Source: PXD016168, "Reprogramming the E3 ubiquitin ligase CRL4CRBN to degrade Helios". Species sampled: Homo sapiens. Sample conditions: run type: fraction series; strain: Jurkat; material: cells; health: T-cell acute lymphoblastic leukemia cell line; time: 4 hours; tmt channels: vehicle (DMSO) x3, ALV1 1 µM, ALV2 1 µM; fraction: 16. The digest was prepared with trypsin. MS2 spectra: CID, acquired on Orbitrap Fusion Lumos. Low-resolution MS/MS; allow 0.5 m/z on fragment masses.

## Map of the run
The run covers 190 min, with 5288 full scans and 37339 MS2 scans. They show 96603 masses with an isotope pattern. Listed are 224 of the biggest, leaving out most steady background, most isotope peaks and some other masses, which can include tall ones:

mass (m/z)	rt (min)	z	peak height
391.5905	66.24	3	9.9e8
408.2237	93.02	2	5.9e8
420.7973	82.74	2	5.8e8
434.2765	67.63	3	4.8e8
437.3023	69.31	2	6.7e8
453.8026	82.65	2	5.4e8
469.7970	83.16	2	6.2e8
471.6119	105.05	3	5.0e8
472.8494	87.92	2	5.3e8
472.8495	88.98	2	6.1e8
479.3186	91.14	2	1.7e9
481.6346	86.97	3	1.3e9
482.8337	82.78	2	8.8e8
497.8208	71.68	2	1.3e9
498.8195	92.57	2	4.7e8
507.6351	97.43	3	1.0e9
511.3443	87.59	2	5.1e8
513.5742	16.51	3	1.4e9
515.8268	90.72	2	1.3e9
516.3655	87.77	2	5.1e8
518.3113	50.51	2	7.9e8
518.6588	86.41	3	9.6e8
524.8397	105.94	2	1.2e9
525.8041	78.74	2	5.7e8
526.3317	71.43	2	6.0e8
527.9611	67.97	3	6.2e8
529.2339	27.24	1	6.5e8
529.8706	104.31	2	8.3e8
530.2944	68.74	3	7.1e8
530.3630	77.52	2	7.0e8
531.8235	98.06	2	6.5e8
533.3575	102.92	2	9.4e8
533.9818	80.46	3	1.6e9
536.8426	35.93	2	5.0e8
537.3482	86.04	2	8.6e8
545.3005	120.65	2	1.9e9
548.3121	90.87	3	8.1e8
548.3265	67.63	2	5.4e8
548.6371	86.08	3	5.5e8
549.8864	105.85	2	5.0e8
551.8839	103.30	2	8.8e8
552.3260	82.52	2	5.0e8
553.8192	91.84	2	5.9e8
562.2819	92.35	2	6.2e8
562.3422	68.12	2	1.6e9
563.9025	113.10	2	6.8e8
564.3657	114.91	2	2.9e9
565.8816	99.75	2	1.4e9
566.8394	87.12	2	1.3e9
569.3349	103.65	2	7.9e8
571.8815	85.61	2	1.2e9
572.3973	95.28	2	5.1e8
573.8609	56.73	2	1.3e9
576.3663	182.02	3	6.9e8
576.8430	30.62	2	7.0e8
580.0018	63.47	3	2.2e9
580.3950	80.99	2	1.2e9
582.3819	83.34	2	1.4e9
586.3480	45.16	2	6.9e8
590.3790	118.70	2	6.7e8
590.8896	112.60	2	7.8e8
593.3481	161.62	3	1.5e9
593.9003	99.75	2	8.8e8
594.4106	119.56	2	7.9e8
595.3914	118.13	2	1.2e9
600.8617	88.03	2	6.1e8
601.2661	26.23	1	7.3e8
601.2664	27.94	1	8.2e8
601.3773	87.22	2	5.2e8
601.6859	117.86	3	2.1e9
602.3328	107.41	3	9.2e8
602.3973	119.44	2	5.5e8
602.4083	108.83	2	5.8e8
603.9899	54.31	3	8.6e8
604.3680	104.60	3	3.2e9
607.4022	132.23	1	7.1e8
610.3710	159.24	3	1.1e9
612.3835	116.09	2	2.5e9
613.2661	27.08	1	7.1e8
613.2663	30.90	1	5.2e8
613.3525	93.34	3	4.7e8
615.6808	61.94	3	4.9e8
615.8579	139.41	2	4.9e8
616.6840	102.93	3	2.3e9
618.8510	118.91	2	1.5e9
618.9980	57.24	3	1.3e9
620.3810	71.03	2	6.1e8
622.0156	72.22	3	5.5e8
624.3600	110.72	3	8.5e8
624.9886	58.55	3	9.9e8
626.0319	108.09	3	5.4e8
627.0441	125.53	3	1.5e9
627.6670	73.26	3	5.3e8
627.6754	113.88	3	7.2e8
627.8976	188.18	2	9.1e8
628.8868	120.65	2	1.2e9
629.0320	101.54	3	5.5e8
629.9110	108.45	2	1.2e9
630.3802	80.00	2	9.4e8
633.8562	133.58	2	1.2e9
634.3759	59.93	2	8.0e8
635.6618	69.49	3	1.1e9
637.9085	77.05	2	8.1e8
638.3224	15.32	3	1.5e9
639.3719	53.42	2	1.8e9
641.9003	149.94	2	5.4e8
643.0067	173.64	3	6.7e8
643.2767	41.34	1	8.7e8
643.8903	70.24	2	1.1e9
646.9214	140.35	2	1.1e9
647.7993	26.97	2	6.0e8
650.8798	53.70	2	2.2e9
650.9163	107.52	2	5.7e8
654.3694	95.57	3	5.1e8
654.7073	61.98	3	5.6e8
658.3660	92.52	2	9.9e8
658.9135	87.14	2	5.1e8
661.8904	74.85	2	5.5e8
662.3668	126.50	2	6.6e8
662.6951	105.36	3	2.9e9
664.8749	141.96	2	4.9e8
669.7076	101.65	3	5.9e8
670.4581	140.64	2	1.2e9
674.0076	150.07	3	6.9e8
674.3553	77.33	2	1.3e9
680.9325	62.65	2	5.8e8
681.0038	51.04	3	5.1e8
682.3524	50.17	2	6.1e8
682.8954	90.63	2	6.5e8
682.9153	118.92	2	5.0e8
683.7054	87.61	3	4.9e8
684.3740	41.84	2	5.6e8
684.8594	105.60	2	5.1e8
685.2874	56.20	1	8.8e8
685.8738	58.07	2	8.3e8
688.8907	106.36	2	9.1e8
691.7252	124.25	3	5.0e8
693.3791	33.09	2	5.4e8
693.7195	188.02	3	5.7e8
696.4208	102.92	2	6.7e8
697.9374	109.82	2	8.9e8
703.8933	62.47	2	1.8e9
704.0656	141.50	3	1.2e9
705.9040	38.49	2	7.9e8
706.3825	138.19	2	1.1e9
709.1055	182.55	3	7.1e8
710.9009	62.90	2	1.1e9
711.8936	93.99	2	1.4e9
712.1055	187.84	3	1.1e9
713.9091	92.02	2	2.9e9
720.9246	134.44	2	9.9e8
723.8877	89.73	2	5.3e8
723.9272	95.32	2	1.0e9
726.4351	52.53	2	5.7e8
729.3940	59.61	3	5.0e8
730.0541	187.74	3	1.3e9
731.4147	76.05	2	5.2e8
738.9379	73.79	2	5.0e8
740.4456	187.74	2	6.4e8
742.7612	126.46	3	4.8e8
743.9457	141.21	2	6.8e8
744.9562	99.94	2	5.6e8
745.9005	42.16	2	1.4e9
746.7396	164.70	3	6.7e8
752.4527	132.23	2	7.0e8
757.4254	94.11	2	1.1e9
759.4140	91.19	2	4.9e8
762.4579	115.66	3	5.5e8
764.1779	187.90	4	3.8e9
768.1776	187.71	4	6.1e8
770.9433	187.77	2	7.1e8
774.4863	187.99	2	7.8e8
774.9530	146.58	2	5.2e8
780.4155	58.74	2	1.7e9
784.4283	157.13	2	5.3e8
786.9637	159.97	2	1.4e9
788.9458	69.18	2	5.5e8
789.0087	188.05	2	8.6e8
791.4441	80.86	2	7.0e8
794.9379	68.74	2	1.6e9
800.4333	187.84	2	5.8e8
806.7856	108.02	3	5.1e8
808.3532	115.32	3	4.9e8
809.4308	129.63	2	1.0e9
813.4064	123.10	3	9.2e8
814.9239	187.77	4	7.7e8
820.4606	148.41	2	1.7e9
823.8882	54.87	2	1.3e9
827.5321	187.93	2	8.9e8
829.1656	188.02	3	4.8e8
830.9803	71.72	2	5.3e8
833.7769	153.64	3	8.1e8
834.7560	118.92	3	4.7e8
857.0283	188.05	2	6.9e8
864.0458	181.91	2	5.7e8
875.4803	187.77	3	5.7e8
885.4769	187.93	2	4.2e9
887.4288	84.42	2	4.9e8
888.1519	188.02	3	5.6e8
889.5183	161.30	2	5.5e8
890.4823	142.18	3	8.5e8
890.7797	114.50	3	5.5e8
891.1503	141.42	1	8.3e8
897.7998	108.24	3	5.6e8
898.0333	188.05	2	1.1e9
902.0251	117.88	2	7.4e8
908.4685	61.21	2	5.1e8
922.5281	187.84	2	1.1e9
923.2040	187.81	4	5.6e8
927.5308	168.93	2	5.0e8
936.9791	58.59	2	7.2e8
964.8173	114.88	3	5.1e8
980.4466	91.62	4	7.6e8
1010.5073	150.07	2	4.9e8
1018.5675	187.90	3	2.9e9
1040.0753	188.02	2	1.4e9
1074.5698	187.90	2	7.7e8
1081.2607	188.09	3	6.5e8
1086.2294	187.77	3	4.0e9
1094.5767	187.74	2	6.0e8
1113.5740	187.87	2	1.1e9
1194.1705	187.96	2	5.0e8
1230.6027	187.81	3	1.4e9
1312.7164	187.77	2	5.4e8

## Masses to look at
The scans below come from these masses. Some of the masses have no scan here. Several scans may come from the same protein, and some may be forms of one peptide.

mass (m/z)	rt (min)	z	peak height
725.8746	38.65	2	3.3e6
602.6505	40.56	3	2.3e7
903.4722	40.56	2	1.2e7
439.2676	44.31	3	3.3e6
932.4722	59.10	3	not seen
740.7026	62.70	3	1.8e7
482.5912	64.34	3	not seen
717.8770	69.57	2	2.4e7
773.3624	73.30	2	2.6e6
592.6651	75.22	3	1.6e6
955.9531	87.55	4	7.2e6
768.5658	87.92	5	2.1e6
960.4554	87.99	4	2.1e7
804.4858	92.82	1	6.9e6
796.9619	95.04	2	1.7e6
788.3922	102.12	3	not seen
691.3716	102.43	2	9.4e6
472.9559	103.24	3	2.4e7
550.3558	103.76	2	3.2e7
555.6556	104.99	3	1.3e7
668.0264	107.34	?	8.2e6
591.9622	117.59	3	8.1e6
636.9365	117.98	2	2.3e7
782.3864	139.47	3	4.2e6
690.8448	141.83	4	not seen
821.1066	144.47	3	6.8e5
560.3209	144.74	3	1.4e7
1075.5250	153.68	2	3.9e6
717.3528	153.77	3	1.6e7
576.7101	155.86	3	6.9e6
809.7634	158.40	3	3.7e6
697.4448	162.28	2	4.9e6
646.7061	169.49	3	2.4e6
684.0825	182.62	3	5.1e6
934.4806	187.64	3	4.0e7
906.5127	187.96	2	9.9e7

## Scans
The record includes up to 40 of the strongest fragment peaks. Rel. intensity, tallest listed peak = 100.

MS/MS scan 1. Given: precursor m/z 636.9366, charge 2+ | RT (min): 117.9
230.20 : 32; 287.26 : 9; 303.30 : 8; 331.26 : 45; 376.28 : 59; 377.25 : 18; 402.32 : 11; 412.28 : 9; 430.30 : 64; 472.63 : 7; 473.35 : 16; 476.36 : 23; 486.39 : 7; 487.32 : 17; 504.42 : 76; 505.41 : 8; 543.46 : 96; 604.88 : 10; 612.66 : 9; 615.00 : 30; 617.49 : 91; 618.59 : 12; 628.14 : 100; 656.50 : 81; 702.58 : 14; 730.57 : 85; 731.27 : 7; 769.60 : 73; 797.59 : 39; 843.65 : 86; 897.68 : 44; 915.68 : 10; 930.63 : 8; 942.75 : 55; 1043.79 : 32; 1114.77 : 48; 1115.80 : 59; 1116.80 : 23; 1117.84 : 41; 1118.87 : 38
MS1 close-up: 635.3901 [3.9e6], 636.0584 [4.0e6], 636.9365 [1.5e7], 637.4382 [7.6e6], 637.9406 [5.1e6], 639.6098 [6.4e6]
Proposed peptides:
1) (+229.16)-TVLLLQK(+229.16), probability 0.85
2) another sequence or form, probability 0.15
Labelled peaks: 376.28 y1; 504.42 y2; 617.49 y3; 730.57 y4; 843.65 y5; 942.75 y6; 331.26 b1; 430.30 b2; 543.46 b3; 656.50 b4; 769.60 b5; 897.68 b6; 486.39 y2-H2O; 487.32 y2-NH3; 412.28 b2-H2O; 303.30 a1; 402.32 a2; 628.14 parent-H2O(2+); 377.25 y1+i; 505.41 y2+i; 618.59 y3+i

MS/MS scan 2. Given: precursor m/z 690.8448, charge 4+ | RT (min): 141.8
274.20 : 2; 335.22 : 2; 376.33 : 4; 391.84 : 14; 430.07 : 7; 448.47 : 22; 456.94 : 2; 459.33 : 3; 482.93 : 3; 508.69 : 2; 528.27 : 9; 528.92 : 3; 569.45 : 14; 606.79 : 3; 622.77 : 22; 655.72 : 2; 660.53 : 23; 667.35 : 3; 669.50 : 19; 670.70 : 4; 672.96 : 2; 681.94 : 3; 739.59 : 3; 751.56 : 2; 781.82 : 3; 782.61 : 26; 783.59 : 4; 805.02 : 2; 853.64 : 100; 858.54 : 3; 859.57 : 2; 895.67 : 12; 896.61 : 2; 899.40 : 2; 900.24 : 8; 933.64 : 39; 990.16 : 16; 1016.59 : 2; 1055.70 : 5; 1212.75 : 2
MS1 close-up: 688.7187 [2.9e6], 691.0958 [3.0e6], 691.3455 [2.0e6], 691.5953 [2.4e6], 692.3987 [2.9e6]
Proposed peptides:
1) (+229.16)-SAAPLIIC(+57.02)PMSGIDGFSGHVGNHGH, probability 0.90
From: Zinc finger protein RFP (TRIM27, P14373)
Labelled peaks: 667.35 y13(2+); 739.59 y15(2+); 805.02 y16(2+); 853.64 y17(2+); 569.45 y17(3+); 933.64 y18(2+); 622.77 y18(3+); 990.16 y19(2+); 660.53 y19(3+); 459.33 b3; 669.50 b5; 782.61 b6; 391.84 b6(2+); 895.67 b7; 448.47 b7(2+); 1055.70 b8; 670.70 b5+i; 783.59 b6+i; 896.61 b7+i

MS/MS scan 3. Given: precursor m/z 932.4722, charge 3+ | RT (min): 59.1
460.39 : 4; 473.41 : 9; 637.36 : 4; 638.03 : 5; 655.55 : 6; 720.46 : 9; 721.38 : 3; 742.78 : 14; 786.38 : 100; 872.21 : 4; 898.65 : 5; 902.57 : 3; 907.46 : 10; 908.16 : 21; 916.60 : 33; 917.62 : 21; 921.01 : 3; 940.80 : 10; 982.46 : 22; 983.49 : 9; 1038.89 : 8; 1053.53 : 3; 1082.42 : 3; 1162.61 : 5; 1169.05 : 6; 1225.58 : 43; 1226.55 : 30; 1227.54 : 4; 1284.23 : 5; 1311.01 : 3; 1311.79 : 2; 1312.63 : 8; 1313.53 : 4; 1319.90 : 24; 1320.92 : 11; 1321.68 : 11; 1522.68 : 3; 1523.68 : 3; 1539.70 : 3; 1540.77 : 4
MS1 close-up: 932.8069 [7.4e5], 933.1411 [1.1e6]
Proposed peptides:
1) (+229.16)-TEC(+57.02)C(+57.02)SDAGDSPLK(+229.16)PVSC(+57.02)PK(+229.16), probability 0.99
From: Coiled-coil domain-containing protein 138 (CCDC138, Q96M89)
Labelled peaks: 473.41 y2; 720.46 y4; 916.60 y6; 637.36 y7(2+); 742.78 y9(2+); 786.38 y10(2+); 872.21 y12(2+); 907.46 y13(2+); 460.39 b2; 982.46 b6; 1053.53 b7; 1225.58 b9; 1312.63 b10; 1522.68 b12; 940.80 b13(2+); 721.38 y4+i; 917.62 y6+i; 983.49 b6+i; 1226.55 b9+i; 1313.53 b10+i; 1523.68 b12+i

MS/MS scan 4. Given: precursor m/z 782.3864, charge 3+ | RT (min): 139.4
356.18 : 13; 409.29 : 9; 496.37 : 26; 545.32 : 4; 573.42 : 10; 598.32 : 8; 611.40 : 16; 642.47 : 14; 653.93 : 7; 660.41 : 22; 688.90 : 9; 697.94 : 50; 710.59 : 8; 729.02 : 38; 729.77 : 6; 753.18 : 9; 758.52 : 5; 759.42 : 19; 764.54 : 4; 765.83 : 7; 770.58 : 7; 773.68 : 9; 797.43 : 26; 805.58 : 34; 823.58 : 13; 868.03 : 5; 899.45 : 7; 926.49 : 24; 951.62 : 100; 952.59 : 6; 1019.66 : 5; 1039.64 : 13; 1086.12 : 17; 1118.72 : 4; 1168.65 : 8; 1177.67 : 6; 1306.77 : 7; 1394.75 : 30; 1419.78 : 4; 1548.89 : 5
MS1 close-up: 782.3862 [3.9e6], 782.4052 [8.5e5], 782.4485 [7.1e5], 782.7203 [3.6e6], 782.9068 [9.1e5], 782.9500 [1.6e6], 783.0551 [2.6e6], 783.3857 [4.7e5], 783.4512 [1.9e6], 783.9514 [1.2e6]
Proposed peptides:
1) (+229.16)-MVLSYQPEELEWDSPHR, probability 0.99
From: PHD finger protein 19 (PHF19, Q5T6S3)
Labelled peaks: 409.29 y3; 496.37 y4; 611.40 y5; 797.43 y6; 926.49 y7; 1039.64 y8; 1168.65 y9; 1394.75 y11; 697.94 y11(2+); 573.42 b3; 660.41 b4; 823.58 b5; 951.62 b6; 1177.67 b8; 1306.77 b9; 653.93 b9(2+); 1419.78 b10; 710.59 b10(2+); 1548.89 b11; 868.03 b12(2+); 1086.12 b16(2+); 688.90 y11-H2O(2+); 753.18 y12-H2O(2+); 642.47 b4-H2O; 805.58 b5-H2O; 545.32 a3; 952.59 b6+i

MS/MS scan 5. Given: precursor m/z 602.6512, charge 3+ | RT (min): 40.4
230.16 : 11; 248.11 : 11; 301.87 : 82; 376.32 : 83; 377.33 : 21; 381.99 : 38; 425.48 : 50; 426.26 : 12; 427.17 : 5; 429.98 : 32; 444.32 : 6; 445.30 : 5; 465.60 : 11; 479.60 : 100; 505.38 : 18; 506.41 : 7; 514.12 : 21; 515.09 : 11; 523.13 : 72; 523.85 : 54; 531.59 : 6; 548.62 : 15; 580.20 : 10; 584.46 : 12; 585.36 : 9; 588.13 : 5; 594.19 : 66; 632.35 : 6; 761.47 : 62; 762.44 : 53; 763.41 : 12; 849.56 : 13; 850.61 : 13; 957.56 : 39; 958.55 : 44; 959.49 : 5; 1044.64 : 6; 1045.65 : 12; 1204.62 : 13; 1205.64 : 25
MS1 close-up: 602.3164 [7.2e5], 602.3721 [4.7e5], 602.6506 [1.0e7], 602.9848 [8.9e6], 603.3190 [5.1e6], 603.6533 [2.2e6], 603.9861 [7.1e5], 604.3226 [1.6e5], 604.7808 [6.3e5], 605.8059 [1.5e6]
Proposed peptides:
1) (+229.16)-ESSVEPVSC(+57.02)PEK(+229.16), probability 0.99
From: T-cell surface antigen CD2 (CD2, P06729)
Labelled peaks: 376.32 y1; 505.38 y2; 301.87 y3(2+); 762.44 y4; 381.99 y4(2+); 849.56 y5; 425.48 y5(2+); 1045.65 y7; 588.13 y8(2+); 632.35 b4; 761.47 b5; 429.98 b6(2+); 957.56 b7; 479.60 b7(2+); 1044.64 b8; 1204.62 b9; 584.46 y3-H2O; 523.13 b8(2+) or y7(2+); 377.33 y1+i; 506.41 y2+i; 763.41 y4+i

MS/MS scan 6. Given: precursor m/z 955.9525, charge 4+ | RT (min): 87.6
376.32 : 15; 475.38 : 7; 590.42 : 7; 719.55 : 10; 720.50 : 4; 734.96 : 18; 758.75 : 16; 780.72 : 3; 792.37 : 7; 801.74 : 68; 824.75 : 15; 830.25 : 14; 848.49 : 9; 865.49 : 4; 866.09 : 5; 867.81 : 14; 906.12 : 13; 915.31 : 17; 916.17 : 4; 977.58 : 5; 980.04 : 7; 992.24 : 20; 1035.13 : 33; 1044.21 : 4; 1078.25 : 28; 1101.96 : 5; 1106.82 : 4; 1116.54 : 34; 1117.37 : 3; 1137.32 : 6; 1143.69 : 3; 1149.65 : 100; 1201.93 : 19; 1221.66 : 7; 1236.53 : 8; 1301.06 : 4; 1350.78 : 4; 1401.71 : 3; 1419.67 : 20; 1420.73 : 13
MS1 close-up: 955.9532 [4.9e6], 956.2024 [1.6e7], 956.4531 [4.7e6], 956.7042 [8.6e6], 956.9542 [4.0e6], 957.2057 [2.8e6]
Proposed peptides:
1) (+229.16)-C(+57.02)GSGPVHISGQHLVAVEEDAES(-18.01)EDEEEEDVK(+229.16), probability 0.50
2) (+229.16)-C(+57.02)GSGPVHISGQHLVAVEED(-18.01)AESEDEEEEDVK(+229.16), probability 0.10
3) (+229.16)-C(+57.02)GSGPVHISGQHLVAVEEDAESED(-18.01)EEEEDVK(+229.16), probability 0.10
4) (+229.16)-C(+57.02)GSGPVHISGQHLVAVEEDAESE(-18.01)DEEEEDVK(+229.16), probability 0.10
5) another sequence or form, probability 0.20
From: Nucleophosmin (NPM1, P06748), if the peptide is right
Labelled peaks for the first candidate: 376.32 y1; 475.38 y2; 590.42 y3; 719.55 y4; 848.49 y5; 977.58 y6; 1221.66 y8; 1350.78 y9; 1419.67 y10; 780.72 b13(2+); 830.25 b14(2+); 865.49 b15(2+); 915.31 b16(2+); 1044.21 b18(2+); 734.96 b19(3+); 1137.32 b20(2+); 758.75 b20(3+); 1201.93 b21(2+); 801.74 b21(3+); 1236.53 b22(2+); 824.75 b22(3+); 992.24 b26(3+); 1116.54 b29(3+); 1149.65 b30(3+); 1401.71 y10-H2O; 867.81 y13(2+) or b23(3+); 906.12 b16-H2O(2+) or b24(3+); 1035.13 b27(3+) or b18-H2O(2+); 720.50 y4+i; 1420.73 y10+i

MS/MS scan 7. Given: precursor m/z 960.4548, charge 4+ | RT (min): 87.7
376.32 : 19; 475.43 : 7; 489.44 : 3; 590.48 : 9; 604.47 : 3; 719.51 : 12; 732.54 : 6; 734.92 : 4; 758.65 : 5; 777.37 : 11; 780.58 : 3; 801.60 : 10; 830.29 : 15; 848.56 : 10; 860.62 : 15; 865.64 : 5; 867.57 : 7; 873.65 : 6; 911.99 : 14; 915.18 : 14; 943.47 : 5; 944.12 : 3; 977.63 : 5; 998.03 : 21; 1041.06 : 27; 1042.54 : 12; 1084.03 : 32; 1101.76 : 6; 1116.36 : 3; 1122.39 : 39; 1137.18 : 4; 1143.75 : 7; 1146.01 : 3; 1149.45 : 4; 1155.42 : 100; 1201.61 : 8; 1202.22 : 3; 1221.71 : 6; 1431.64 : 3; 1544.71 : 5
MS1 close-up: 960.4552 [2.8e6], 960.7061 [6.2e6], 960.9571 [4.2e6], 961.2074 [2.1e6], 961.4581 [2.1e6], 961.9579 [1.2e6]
Proposed peptides:
1) (+229.16)-C(+57.02)GSGPVHISGQHLVAVEEDAESEDEEEEDVK(+229.16), probability 0.99
From: Nucleophosmin (NPM1, P06748)
Labelled peaks: 376.32 y1; 475.43 y2; 590.48 y3; 719.51 y4; 848.56 y5; 977.63 y6; 489.44 y6(2+); 1221.71 y8; 780.58 b13(2+); 830.29 b14(2+); 865.64 b15(2+); 915.18 b16(2+); 1101.76 b19(2+); 1137.18 b20(2+); 1201.61 b21(2+); 801.60 b21(3+); 911.99 b24(3+); 1431.64 b25(2+); 1041.06 b27(3+); 1122.39 b29(3+); 1155.42 b30(3+)

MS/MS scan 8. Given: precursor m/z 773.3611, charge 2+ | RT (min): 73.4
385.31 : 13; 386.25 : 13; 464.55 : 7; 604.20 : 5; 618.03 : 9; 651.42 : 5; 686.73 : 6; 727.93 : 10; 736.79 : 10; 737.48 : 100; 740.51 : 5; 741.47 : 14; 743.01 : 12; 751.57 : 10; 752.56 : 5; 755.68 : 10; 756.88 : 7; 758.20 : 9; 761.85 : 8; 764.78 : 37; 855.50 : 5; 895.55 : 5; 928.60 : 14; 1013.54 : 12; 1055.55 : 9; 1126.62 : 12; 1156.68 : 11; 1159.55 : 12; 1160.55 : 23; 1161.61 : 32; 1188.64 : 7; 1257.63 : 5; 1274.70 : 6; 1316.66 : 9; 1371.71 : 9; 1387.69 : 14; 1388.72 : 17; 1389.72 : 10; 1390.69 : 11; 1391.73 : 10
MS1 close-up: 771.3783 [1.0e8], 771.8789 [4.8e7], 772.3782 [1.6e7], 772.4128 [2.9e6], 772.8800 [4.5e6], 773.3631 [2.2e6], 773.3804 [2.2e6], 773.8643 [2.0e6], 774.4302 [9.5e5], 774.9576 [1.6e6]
Proposed peptides:
1) (+229.16)-C(+57.02)TC(+57.02)GFSAIMNR, probability 0.99
From: Mediator of RNA polymerase II transcription subunit 13-like (MED13L, Q71F56)
Labelled peaks: 604.20 y5; 895.55 y8; 1055.55 y9; 1156.68 y10; 651.42 b3; 855.50 b5; 1013.54 b7; 1126.62 b8; 1257.63 b9; 1371.71 b10; 764.78 parent-H2O(2+)

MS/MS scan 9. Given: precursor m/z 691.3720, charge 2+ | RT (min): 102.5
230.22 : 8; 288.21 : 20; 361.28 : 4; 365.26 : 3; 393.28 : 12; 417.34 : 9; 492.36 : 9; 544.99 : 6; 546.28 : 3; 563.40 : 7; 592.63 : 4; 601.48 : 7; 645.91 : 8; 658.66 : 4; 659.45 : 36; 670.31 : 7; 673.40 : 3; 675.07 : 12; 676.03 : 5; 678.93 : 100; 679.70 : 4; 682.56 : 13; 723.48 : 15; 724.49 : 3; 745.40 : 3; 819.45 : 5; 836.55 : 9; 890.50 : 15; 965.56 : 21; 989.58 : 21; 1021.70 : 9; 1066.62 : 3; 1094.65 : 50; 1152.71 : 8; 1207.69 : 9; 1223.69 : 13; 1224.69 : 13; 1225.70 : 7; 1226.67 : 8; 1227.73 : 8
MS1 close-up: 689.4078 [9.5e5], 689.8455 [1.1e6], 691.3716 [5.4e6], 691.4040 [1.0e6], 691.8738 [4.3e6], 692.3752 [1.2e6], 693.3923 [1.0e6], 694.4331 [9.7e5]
Proposed peptides:
1) (+229.16)-YVAC(+57.02)LEELR, probability 0.99
From: Inositol-trisphosphate 3-kinase C (ITPKC, Q96DU7)
Labelled peaks: 288.21 y2; 417.34 y3; 546.28 y4; 659.45 y5; 819.45 y6; 890.50 y7; 989.58 y8; 393.28 b1; 492.36 b2; 563.40 b3; 723.48 b4; 836.55 b5; 965.56 b6; 1094.65 b7; 1207.69 b8; 365.26 a1; 1066.62 a7; 682.56 parent-H2O(2+); 724.49 b4+i

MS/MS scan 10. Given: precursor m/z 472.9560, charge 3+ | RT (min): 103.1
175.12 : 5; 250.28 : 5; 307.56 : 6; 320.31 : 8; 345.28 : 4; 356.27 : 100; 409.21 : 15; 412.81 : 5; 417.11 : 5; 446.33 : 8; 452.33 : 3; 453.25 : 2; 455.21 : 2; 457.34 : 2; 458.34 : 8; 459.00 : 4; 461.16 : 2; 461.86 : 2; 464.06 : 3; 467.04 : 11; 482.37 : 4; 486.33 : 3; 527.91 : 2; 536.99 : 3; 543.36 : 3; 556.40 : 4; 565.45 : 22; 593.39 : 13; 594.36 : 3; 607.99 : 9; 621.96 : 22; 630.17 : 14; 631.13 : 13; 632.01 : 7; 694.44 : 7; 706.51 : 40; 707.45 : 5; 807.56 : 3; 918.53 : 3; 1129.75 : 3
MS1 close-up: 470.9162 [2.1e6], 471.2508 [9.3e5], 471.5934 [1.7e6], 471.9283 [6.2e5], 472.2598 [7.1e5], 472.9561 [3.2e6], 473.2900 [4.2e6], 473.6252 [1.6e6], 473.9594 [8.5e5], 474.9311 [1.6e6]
Proposed peptides:
1) (+229.16)-LRPDIFTGLR, probability 0.99
From: Fidgetin-like protein 1 (FIGNL1, Q6PIW4)
Labelled peaks: 175.12 y1; 345.28 y3; 446.33 y4; 593.39 y5; 706.51 y6; 918.53 y8; 250.28 b2(2+); 356.27 b4(2+); 412.81 b5(2+); 486.33 b6(2+); 536.99 b7(2+); 1129.75 b8; 565.45 b8(2+); 621.96 b9(2+); 482.37 b2-NH3; 694.44 b4-NH3; 807.56 b5-NH3; 527.91 b7-H2O(2+); 556.40 b8-H2O(2+); 467.04 parent-H2O(3+); 594.36 y5+i; 707.45 y6+i

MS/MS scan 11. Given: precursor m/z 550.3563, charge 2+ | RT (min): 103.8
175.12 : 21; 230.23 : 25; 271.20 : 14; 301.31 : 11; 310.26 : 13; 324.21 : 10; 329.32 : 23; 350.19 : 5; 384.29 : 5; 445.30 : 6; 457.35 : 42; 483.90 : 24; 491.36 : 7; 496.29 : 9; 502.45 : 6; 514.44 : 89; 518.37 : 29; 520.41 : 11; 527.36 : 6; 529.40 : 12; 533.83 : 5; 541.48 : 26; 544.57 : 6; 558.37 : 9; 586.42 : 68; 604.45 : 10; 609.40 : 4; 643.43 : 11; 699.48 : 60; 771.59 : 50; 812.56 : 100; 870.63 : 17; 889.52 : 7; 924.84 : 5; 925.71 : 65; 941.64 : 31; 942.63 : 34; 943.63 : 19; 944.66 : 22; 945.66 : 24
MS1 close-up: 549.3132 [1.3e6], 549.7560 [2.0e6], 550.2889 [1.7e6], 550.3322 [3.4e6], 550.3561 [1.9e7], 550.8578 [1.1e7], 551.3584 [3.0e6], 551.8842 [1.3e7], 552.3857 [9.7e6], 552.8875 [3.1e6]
Proposed peptides:
1) (+229.16)-VQELLLR, probability 0.99
From: Sterile alpha motif domain-containing protein 9 (SAMD9, Q5K651)
Labelled peaks: 175.12 y1; 514.44 y4; 643.43 y5; 771.59 y6; 329.32 b1; 457.35 b2; 586.42 b3; 699.48 b4; 812.56 b5; 925.71 b6; 271.20 y2-NH3; 384.29 y3-NH3; 301.31 a1; 558.37 a3; 541.48 parent-H2O(2+)

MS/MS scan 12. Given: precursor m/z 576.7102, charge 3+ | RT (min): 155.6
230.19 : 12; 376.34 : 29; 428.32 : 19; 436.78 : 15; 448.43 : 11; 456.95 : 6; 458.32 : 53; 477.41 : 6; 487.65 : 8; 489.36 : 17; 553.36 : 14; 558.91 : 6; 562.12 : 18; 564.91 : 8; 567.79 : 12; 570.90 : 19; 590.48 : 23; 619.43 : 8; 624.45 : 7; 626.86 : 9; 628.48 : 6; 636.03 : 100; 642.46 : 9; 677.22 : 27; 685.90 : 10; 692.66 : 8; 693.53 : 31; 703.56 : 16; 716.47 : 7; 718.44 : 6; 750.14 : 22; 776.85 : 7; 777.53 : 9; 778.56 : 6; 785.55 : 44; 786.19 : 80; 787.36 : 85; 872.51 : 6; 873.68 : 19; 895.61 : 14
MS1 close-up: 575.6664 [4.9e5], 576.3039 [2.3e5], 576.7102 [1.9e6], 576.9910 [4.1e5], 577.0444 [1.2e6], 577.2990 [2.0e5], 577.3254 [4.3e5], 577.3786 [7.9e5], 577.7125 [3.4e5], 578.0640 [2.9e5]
Proposed peptides: no reliable match

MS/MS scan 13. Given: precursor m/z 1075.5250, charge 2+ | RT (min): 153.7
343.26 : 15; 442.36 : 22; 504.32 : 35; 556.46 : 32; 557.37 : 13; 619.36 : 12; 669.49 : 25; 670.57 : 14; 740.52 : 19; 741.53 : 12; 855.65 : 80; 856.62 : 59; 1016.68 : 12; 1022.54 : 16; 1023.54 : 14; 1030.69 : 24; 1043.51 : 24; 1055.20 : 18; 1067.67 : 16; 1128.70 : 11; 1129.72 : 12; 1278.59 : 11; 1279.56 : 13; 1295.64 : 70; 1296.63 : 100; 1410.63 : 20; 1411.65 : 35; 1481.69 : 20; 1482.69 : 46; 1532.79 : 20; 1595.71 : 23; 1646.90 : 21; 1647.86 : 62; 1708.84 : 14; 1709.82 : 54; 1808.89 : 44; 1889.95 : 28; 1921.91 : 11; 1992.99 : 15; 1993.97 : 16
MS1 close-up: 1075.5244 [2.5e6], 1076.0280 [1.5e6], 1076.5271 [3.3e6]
Proposed peptides:
1) (+229.16)-LVNLADC(+57.02)LC(+57.02)NEDLESR, probability 0.99
From: E3 ubiquitin-protein ligase listerin (LTN1, O94822)
Labelled peaks: 504.32 y4; 619.36 y5; 1022.54 y8; 1295.64 y10; 1410.63 y11; 1481.69 y12; 1708.84 y14; 343.26 b1; 442.36 b2; 556.46 b3; 669.49 b4; 740.52 b5; 855.65 b6; 1128.70 b8; 1646.90 b12; 1278.59 y10-NH3; 557.37 b3+i; 670.57 b4+i

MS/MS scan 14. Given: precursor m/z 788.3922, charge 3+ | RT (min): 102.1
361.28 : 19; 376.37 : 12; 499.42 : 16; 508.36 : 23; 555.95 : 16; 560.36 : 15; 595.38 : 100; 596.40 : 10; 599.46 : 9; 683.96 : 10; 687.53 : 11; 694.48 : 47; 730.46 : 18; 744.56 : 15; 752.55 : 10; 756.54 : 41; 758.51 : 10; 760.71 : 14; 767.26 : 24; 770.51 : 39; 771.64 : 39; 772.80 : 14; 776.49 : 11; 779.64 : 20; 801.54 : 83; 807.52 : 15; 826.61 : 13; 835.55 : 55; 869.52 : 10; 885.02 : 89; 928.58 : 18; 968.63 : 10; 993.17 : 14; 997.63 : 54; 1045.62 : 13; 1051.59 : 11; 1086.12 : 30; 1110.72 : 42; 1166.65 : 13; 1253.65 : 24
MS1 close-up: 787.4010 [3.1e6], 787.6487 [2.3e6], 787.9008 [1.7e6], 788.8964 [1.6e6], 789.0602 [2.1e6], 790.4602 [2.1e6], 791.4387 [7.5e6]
Proposed peptides:
1) (+229.16)-EAGENAPVLSDDELVSM(+15.99)SVR, probability 0.99
From: Transcription factor MafK (MAFK, O60675)
Labelled peaks: 361.28 y3; 508.36 y4; 595.38 y5; 694.48 y6; 807.52 y7; 1051.59 y9; 1166.65 y10; 1253.65 y11; 683.96 y12(2+); 730.46 b5; 801.54 b6; 997.63 b8; 499.42 b8(2+); 1110.72 b9; 555.95 b9(2+); 599.46 b10(2+); 835.55 b14(2+); 885.02 b15(2+); 928.58 b16(2+); 1045.62 b18(2+); 826.61 b14-H2O(2+); 993.17 b17-H2O(2+); 1086.12 b19-H2O(2+); 596.40 y5+i

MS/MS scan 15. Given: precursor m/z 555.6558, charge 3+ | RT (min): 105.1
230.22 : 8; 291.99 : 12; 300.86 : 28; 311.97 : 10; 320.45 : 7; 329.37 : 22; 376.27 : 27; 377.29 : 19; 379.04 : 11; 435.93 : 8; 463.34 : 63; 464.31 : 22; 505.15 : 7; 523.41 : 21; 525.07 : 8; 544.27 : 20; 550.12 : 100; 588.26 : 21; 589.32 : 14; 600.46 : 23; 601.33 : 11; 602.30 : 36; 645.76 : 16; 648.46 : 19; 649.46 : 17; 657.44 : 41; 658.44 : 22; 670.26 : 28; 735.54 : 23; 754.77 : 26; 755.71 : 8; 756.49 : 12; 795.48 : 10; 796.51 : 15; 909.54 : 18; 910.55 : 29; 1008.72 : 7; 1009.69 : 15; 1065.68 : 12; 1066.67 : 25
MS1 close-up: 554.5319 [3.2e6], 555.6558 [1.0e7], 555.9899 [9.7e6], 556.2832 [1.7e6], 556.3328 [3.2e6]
Proposed peptides:
1) (+229.16)-AISFFNVGHSK(+229.16), probability 0.99
From: Oxysterol-binding protein-related protein 11 (OSBPL11, Q9BXB4)
Labelled peaks: 376.27 y1; 463.34 y2; 600.46 y3; 300.86 y3(2+); 657.44 y4; 329.37 y4(2+); 756.49 y5; 379.04 y5(2+); 435.93 y6(2+); 648.46 b4; 795.48 b5; 909.54 b6; 1008.72 b7; 505.15 b7(2+); 1065.68 b8; 602.30 b9(2+); 645.76 b10(2+); 320.45 y4-H2O(2+); 464.31 y2+i; 601.33 y3+i; 658.44 y4+i

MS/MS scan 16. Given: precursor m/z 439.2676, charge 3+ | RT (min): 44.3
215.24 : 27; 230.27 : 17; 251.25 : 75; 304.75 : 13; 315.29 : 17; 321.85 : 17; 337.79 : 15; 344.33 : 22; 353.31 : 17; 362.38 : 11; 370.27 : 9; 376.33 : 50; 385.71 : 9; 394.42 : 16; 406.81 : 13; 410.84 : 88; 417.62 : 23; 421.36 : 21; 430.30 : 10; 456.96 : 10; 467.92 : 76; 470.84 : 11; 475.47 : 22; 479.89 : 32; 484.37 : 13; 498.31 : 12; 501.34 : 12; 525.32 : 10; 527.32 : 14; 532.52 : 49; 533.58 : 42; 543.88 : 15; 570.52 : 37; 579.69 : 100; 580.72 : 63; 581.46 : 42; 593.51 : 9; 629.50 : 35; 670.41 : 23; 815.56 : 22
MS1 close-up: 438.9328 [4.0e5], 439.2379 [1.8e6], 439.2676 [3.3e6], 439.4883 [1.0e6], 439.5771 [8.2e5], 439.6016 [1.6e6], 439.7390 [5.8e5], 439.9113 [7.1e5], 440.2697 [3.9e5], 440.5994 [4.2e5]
Proposed peptides:
1) (+229.16)-RDWPGVK(+229.16), probability 0.99
From: F-BAR and double SH3 domains protein 2 (FCHSD2, O94868)
Labelled peaks: 376.33 y1; 475.47 y2; 532.52 y3; 629.50 y4; 315.29 y4(2+); 815.56 y5; 501.34 b2; 251.25 b2(2+); 344.33 b3(2+); 421.36 b5(2+); 470.84 b6(2+); 456.96 y6-H2O(2+); 484.37 b2-NH3; 670.41 b3-NH3

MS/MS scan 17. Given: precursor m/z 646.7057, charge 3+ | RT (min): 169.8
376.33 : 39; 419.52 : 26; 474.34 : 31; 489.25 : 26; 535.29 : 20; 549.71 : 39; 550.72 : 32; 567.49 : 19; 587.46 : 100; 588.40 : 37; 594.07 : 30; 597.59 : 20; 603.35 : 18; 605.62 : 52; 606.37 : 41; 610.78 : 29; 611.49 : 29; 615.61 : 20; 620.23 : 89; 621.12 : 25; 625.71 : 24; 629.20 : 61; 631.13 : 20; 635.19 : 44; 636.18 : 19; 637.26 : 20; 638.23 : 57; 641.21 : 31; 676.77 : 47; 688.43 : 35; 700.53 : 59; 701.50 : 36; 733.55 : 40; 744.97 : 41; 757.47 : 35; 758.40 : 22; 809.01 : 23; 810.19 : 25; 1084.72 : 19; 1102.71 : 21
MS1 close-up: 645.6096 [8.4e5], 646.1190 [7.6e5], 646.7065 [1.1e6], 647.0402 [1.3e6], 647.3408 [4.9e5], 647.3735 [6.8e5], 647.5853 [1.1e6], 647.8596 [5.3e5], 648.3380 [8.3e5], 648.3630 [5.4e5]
Proposed peptides:
1) (+229.16)-WEVLIGSSHILTPTR, probability 0.90
From: Syntaxin-binding protein 2 (STXBP2, Q15833)
Labelled peaks: 474.34 y4; 587.46 y5; 700.53 y6; 419.52 y7(2+); 535.29 y10(2+); 757.47 b4; 620.23 b9(2+); 676.77 b10(2+); 588.40 y5+i; 758.40 b4+i

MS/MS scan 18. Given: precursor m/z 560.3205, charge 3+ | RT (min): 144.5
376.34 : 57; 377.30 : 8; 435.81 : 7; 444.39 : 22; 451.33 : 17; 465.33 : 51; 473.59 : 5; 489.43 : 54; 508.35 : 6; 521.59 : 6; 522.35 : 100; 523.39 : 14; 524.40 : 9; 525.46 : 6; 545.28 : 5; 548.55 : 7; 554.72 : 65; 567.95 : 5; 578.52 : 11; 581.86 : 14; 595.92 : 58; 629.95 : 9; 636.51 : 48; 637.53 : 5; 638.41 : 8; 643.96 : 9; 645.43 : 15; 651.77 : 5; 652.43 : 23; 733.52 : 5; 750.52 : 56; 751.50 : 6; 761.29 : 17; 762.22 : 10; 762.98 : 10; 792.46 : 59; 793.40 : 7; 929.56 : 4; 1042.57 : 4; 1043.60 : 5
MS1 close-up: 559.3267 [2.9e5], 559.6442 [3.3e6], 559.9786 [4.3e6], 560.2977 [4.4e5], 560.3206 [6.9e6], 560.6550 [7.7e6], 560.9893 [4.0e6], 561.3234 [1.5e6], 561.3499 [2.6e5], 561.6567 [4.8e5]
Proposed peptides:
1) (+229.16)-WSAAFHNFIK(+229.16), probability 0.99
From: Mitogen-activated protein kinase kinase kinase kinase 1 (MAP4K1, Q92918)
Labelled peaks: 376.34 y1; 489.43 y2; 636.51 y3; 750.52 y4; 444.39 y5(2+); 645.43 b4; 792.46 b5; 929.56 b6; 465.33 b6(2+); 1043.60 b7; 522.35 b7(2+); 595.92 b8(2+); 652.43 b9(2+); 733.52 y4-NH3; 554.72 parent-H2O(3+); 377.30 y1+i; 637.53 y3+i; 751.50 y4+i; 793.40 b5+i

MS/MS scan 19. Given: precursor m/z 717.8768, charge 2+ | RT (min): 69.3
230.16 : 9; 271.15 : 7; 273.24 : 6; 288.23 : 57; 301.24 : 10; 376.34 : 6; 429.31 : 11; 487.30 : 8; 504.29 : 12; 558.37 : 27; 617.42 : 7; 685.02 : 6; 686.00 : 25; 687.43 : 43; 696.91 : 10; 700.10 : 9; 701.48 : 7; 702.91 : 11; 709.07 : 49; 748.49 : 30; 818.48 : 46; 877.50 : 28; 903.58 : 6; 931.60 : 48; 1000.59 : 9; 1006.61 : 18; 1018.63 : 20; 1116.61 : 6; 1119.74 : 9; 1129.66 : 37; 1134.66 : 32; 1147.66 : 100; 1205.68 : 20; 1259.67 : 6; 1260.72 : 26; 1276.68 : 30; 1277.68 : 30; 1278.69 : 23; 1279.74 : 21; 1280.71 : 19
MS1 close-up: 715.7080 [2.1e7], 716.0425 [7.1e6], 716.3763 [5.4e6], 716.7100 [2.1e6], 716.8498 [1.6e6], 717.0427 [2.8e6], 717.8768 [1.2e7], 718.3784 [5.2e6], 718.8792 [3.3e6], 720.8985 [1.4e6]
Proposed peptides:
1) (+229.16)-AQEEMISELR, probability 0.99
From: Citron Rho-interacting kinase (CIT, O14578)
Labelled peaks: 288.23 y2; 504.29 y4; 617.42 y5; 748.49 y6; 877.50 y7; 1006.61 y8; 1134.66 y9; 301.24 b1; 429.31 b2; 558.37 b3; 687.43 b4; 818.48 b5; 931.60 b6; 1018.63 b7; 1147.66 b8; 1260.72 b9; 271.15 y2-NH3; 487.30 y4-NH3; 1116.61 y9-H2O; 1000.59 b7-H2O; 1129.66 b8-H2O; 273.24 a1; 903.58 a6; 709.07 parent-H2O(2+)

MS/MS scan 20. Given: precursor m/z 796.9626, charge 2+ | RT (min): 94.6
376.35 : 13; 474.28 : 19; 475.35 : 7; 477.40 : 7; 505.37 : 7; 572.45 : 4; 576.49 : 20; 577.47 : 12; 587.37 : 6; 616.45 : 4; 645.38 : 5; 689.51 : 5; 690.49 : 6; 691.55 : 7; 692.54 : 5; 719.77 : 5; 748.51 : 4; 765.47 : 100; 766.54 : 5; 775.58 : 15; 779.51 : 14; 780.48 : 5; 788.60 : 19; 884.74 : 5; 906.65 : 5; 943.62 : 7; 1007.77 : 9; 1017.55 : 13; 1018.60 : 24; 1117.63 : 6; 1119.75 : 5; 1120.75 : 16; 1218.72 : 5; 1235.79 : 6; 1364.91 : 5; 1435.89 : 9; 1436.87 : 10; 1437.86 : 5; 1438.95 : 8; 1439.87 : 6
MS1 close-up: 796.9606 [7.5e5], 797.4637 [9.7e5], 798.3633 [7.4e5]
Proposed peptides:
1) (+229.16)-Q(+0.98)DLTTLDVTK(+229.16), probability 0.85
2) another sequence or form, probability 0.15
From: Eukaryotic translation initiation factor 2 subunit 3 (EIF2S3, P41091) (or a close relative)
Labelled peaks: 376.35 y1; 477.40 y2; 576.49 y3; 691.55 y4; 1119.75 y8; 474.28 b2; 587.37 b3; 1017.55 b7; 475.35 b2+i

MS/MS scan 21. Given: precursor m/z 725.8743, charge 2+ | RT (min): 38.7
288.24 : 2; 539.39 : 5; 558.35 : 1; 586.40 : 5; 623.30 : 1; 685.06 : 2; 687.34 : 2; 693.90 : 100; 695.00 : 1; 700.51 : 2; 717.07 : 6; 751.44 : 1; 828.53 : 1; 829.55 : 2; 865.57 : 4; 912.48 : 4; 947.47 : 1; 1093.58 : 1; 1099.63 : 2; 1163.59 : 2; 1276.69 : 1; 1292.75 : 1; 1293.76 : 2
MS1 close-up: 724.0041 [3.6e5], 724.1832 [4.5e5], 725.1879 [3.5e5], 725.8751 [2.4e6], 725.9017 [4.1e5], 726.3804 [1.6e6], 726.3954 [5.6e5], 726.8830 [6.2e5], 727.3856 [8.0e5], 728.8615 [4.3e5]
Against scan 19, this peptide measures about 15.99 Da heavier. Shared peaks include scan 19's b3, b4 and y2. Moved by the same mass: that scan's b6 to 947.47, b8 to 1163.59, b9 to 1276.69.
Proposed peptides:
1) (+229.16)-AQEEM(+15.99)ISELR, probability 0.90
From: Citron Rho-interacting kinase (CIT, O14578)
Labelled peaks: 288.24 y2; 558.35 b3; 687.34 b4; 947.47 b6; 1163.59 b8; 1276.69 b9; 717.07 parent-H2O(2+)

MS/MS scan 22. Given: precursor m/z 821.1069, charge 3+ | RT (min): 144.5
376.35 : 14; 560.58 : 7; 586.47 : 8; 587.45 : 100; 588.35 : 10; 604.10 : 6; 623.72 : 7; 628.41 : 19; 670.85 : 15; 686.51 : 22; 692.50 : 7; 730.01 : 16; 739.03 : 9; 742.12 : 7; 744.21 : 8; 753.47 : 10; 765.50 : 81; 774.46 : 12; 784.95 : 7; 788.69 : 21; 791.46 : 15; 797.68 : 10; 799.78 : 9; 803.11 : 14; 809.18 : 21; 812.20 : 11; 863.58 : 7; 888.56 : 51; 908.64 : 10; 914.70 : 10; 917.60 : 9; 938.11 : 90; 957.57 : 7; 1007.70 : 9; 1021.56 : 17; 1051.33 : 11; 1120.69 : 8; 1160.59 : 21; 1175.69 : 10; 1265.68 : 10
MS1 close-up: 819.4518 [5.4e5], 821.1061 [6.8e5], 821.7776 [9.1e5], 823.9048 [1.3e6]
Proposed peptides:
1) (+229.16)-LMPENPTYAETAVEVPNK(+229.16), probability 0.90
From: E3 ubiquitin-protein ligase listerin (LTN1, O94822)
Labelled peaks: 376.35 y1; 587.45 y3; 686.51 y4; 914.70 y6; 1175.69 b8; 623.72 b9(2+); 739.03 b11(2+); 774.46 b12(2+); 888.56 b14(2+); 938.11 b15(2+); 1051.33 y17-H2O(2+); 730.01 b11-H2O(2+); 765.50 b12-H2O(2+); 588.35 y3+i

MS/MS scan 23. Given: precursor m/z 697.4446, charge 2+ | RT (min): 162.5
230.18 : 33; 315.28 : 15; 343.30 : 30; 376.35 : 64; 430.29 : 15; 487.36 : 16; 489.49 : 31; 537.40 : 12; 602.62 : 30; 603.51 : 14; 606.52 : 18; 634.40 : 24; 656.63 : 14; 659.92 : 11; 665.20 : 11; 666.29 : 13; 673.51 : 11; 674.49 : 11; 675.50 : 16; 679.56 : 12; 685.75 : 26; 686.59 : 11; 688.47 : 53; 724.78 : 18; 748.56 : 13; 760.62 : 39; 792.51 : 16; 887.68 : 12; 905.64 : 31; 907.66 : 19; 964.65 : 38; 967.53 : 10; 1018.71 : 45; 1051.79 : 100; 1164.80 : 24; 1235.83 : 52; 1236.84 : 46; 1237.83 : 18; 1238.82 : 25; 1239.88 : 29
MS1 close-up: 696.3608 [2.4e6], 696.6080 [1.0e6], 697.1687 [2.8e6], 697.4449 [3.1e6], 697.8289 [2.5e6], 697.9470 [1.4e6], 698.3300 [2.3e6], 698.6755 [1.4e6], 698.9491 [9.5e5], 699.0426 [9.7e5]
Proposed peptides:
1) (+229.16)-ISGFGTLLK(+229.16), probability 0.99
From: Zinc finger protein 518A (ZNF518A, Q6AHZ1)
Labelled peaks: 376.35 y1; 489.49 y2; 602.62 y3; 760.62 y5; 907.66 y6; 964.65 y7; 1051.79 y8; 343.30 b1; 430.29 b2; 487.36 b3; 634.40 b4; 792.51 b6; 905.64 b7; 1018.71 b8; 673.51 b5-H2O; 887.68 b7-H2O; 315.28 a1; 688.47 parent-H2O(2+); 603.51 y3+i

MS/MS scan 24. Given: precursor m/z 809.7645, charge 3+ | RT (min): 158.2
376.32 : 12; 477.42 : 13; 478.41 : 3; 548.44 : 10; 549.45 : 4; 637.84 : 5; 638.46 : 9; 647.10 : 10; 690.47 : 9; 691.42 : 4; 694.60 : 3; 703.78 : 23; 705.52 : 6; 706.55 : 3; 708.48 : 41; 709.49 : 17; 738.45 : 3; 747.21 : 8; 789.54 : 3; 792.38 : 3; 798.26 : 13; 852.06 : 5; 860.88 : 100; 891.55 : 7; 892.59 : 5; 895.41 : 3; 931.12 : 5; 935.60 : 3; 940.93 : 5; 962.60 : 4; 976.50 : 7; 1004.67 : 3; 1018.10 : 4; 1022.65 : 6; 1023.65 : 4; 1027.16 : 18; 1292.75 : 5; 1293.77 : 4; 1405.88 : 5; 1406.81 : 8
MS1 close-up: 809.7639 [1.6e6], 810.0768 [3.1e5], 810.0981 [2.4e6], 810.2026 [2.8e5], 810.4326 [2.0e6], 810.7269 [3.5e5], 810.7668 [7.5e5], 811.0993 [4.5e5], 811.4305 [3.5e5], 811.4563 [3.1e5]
Proposed peptides:
1) (+229.16)-IQYAWANSEISQVC(+57.02)ATK(+229.16), probability 0.99
From: Fidgetin-like protein 1 (FIGNL1, Q6PIW4)
Labelled peaks: 376.32 y1; 477.42 y2; 548.44 y3; 708.48 y4; 935.60 y6; 1022.65 y7; 705.52 b4; 891.55 b5; 962.60 b6; 1292.75 b9; 647.10 b9(2+); 1405.88 b10; 703.78 b10(2+); 747.21 b11(2+); 860.88 b13(2+); 690.47 y4-H2O; 789.54 y5-H2O; 1004.67 y7-H2O; 637.84 b9-H2O(2+); 694.60 b10-H2O(2+); 478.41 y2+i; 549.45 y3+i; 706.55 b4+i; 709.49 y4+i; 892.59 b5+i; 1023.65 y7+i; 1293.77 b9+i

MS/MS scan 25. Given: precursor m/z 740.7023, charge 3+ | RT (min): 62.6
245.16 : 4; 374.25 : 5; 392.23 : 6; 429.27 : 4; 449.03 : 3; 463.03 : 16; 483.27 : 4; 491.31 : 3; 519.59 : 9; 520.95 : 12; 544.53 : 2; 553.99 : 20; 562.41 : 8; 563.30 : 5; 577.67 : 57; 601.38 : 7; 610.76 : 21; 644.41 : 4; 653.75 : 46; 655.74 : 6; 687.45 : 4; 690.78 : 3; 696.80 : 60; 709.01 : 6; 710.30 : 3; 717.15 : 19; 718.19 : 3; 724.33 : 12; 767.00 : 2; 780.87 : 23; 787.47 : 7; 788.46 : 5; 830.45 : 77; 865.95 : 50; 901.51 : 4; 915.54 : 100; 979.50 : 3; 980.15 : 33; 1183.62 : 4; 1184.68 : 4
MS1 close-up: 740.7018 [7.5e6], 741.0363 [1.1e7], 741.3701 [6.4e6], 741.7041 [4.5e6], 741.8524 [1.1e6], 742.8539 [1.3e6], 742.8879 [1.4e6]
Proposed peptides:
1) (+229.16)-C(+57.02)GSGPVHISGQHLVAVEED, probability 0.99
From: Nucleophosmin (NPM1, P06748)
Labelled peaks: 392.23 y3; 491.31 y4; 562.41 y5; 1183.62 y11; 717.15 y13(2+); 767.00 y14(2+); 787.47 b6; 463.03 b7(2+); 519.59 b8(2+); 655.74 b11(2+); 724.33 b12(2+); 780.87 b13(2+); 865.95 b15(2+); 577.67 b15(3+); 610.76 b16(3+); 979.50 b17(2+); 653.75 b17(3+); 696.80 b18(3+); 245.16 y2-H2O; 374.25 y3-H2O; 429.27 b2-H2O; 553.99 b9-H2O(2+) or b14(3+)

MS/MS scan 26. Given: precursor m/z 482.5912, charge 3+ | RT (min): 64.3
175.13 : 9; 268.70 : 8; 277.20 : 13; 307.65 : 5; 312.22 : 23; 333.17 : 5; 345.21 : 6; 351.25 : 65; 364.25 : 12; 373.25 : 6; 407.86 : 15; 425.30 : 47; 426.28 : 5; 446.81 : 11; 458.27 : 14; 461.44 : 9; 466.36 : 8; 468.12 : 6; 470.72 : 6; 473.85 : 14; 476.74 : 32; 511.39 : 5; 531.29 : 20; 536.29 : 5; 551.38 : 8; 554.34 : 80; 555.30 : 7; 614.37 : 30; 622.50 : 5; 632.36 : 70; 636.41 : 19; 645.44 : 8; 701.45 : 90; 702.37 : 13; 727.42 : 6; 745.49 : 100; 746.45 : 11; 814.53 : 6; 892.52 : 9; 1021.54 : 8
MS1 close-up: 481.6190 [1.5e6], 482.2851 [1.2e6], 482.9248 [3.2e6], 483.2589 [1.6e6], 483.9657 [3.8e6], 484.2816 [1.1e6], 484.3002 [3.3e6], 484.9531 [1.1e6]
Proposed peptides:
1) (+229.16)-N(+0.98)GETLFELHR, probability 0.99
From: Serine protease FAM111A (FAM111A, Q96PZ2)
Labelled peaks: 175.13 y1; 312.22 y2; 425.30 y3; 554.34 y4; 701.45 y5; 351.25 y5(2+); 814.53 y6; 407.86 y6(2+); 458.27 y7(2+); 551.38 y9(2+); 345.21 b1; 531.29 b3; 632.36 b4; 745.49 b5; 373.25 b5(2+); 892.52 b6; 446.81 b6(2+); 1021.54 b7; 511.39 b7(2+); 636.41 b9(2+); 536.29 y4-H2O; 614.37 b4-H2O; 727.42 b5-H2O; 364.25 b5-H2O(2+); 476.74 parent-H2O(3+); 426.28 y3+i; 555.30 y4+i; 702.37 y5+i; 746.45 b5+i

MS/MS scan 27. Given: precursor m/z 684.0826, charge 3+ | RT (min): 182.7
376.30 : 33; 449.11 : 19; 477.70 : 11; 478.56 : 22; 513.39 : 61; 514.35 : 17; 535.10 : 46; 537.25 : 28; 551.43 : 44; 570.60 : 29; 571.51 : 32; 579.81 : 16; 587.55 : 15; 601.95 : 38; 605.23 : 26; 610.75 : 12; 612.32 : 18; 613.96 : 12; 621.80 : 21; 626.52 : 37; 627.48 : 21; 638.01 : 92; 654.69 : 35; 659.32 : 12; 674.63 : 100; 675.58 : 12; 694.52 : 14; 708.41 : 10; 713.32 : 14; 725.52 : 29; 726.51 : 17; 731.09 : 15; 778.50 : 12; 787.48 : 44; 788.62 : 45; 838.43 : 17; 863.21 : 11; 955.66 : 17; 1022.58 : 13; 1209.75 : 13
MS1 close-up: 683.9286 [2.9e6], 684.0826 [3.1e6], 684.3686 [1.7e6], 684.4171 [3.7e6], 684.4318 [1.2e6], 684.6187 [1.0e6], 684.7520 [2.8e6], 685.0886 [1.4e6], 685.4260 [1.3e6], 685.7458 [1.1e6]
Proposed peptides:
1) (+229.16)-DSLLEPALASVVIHK(+229.16), probability 0.90
From: Fidgetin-like protein 1 (FIGNL1, Q6PIW4)
Labelled peaks: 376.30 y1; 513.39 y2; 626.52 y3; 725.52 y4; 787.48 b5; 955.66 b7; 478.56 b7(2+); 535.10 b8(2+); 570.60 b9(2+); 613.96 b10(2+); 713.32 b12(2+); 838.43 b14(2+); 708.41 y4-NH3; 654.69 b11-H2O(2+); 514.35 y2+i; 726.51 y4+i

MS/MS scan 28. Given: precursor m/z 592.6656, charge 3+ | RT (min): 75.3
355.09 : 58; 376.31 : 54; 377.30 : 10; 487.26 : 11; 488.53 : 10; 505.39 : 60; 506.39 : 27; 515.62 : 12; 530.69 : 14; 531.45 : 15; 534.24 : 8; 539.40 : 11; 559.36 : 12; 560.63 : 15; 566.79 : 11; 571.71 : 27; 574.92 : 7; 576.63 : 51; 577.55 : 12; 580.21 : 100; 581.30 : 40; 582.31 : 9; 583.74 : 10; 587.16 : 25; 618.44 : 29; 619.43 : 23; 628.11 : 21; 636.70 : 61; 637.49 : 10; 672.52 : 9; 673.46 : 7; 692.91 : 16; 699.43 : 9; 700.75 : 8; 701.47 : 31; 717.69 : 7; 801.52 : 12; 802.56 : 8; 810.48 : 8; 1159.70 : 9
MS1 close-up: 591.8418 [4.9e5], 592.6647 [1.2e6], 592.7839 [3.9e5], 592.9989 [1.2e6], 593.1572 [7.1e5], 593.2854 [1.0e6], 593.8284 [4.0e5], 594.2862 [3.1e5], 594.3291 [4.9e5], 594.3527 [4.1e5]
Proposed peptides:
1) (+229.16)-ETVLENNELEK(+229.16), probability 0.99
From: E3 ubiquitin-protein ligase listerin (LTN1, O94822)
Labelled peaks: 376.31 y1; 505.39 y2; 618.44 y3; 488.53 y6(2+); 559.36 b3; 672.52 b4; 801.52 b5; 515.62 b7(2+); 580.21 b8(2+); 636.70 b9(2+); 487.26 y2-H2O; 531.45 a3; 377.30 y1+i; 506.39 y2+i

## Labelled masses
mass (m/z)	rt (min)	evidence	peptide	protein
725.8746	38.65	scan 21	(+229.16)-AQEEM(+15.99)ISELR	CIT
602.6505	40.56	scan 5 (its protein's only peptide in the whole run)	(+229.16)-ESSVEPVSC(+57.02)PEK(+229.16)	CD2 (rests on one peptide)
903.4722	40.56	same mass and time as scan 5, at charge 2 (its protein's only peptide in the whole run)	(+229.16)-ESSVEPVSC(+57.02)PEK(+229.16)	CD2 (rests on one peptide)
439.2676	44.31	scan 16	(+229.16)-RDWPGVK(+229.16)	FCHSD2
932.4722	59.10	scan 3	(+229.16)-TEC(+57.02)C(+57.02)SDAGDSPLK(+229.16)PVSC(+57.02)PK(+229.16)	CCDC138
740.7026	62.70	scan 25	(+229.16)-C(+57.02)GSGPVHISGQHLVAVEED	NPM1
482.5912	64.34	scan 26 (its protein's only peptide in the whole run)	(+229.16)-N(+0.98)GETLFELHR	FAM111A (rests on one peptide)
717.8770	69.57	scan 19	(+229.16)-AQEEMISELR	CIT
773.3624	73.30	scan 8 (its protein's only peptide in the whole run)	(+229.16)-C(+57.02)TC(+57.02)GFSAIMNR	MED13L (rests on one peptide)
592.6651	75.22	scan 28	(+229.16)-ETVLENNELEK(+229.16)	LTN1
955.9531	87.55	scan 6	(+229.16)-C(+57.02)GSGPVHISGQHLVAVEEDAES(-18.01)EDEEEEDVK(+229.16) (only a guess)	NPM1, if the peptide is right
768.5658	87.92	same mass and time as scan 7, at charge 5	(+229.16)-C(+57.02)GSGPVHISGQHLVAVEEDAESEDEEEEDVK(+229.16)	NPM1
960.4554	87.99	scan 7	(+229.16)-C(+57.02)GSGPVHISGQHLVAVEEDAESEDEEEEDVK(+229.16)	NPM1
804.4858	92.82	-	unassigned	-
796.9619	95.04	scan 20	(+229.16)-Q(+0.98)DLTTLDVTK(+229.16)	EIF2S3 (or a close relative)
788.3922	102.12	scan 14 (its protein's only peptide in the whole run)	(+229.16)-EAGENAPVLSDDELVSM(+15.99)SVR	MAFK (rests on one peptide)
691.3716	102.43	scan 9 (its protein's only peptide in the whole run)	(+229.16)-YVAC(+57.02)LEELR	ITPKC (rests on one peptide)
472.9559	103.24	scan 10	(+229.16)-LRPDIFTGLR	FIGNL1
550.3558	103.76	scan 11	(+229.16)-VQELLLR	SAMD9
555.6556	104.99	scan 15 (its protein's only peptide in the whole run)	(+229.16)-AISFFNVGHSK(+229.16)	OSBPL11 (rests on one peptide)
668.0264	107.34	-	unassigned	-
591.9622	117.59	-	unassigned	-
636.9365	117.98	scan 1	(+229.16)-TVLLLQK(+229.16)	-
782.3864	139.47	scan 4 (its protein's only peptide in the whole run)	(+229.16)-MVLSYQPEELEWDSPHR	PHF19 (rests on one peptide)
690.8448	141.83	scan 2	(+229.16)-SAAPLIIC(+57.02)PMSGIDGFSGHVGNHGH	TRIM27
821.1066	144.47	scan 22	(+229.16)-LMPENPTYAETAVEVPNK(+229.16)	LTN1
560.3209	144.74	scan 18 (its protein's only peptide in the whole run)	(+229.16)-WSAAFHNFIK(+229.16)	MAP4K1 (rests on one peptide)
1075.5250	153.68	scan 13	(+229.16)-LVNLADC(+57.02)LC(+57.02)NEDLESR	LTN1
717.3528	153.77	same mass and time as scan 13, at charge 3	(+229.16)-LVNLADC(+57.02)LC(+57.02)NEDLESR	LTN1
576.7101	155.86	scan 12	unassigned	-
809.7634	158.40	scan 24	(+229.16)-IQYAWANSEISQVC(+57.02)ATK(+229.16)	FIGNL1
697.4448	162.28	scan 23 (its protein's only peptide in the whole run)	(+229.16)-ISGFGTLLK(+229.16)	ZNF518A (rests on one peptide)
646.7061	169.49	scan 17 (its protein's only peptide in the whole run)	(+229.16)-WEVLIGSSHILTPTR	STXBP2 (rests on one peptide)
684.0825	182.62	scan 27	(+229.16)-DSLLEPALASVVIHK(+229.16)	FIGNL1
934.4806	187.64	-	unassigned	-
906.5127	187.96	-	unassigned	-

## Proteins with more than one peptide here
- Scans 7 and 25: 2 peptides of Nucleophosmin (NPM1, P06748). These scans cover residues 104-134 of its 294 residues. Scan 6 may belong here too.
- Scans 10, 24 and 27: 3 peptides of Fidgetin-like protein 1 (FIGNL1, Q6PIW4). These scans cover residues 41-57, 127-141 and 422-431 of its 674 residues.
- Scans 13, 22 and 28: 3 peptides of E3 ubiquitin-protein ligase listerin (LTN1, O94822). These scans cover residues 745-760, 1015-1025 and 1519-1536 of its 1766 residues.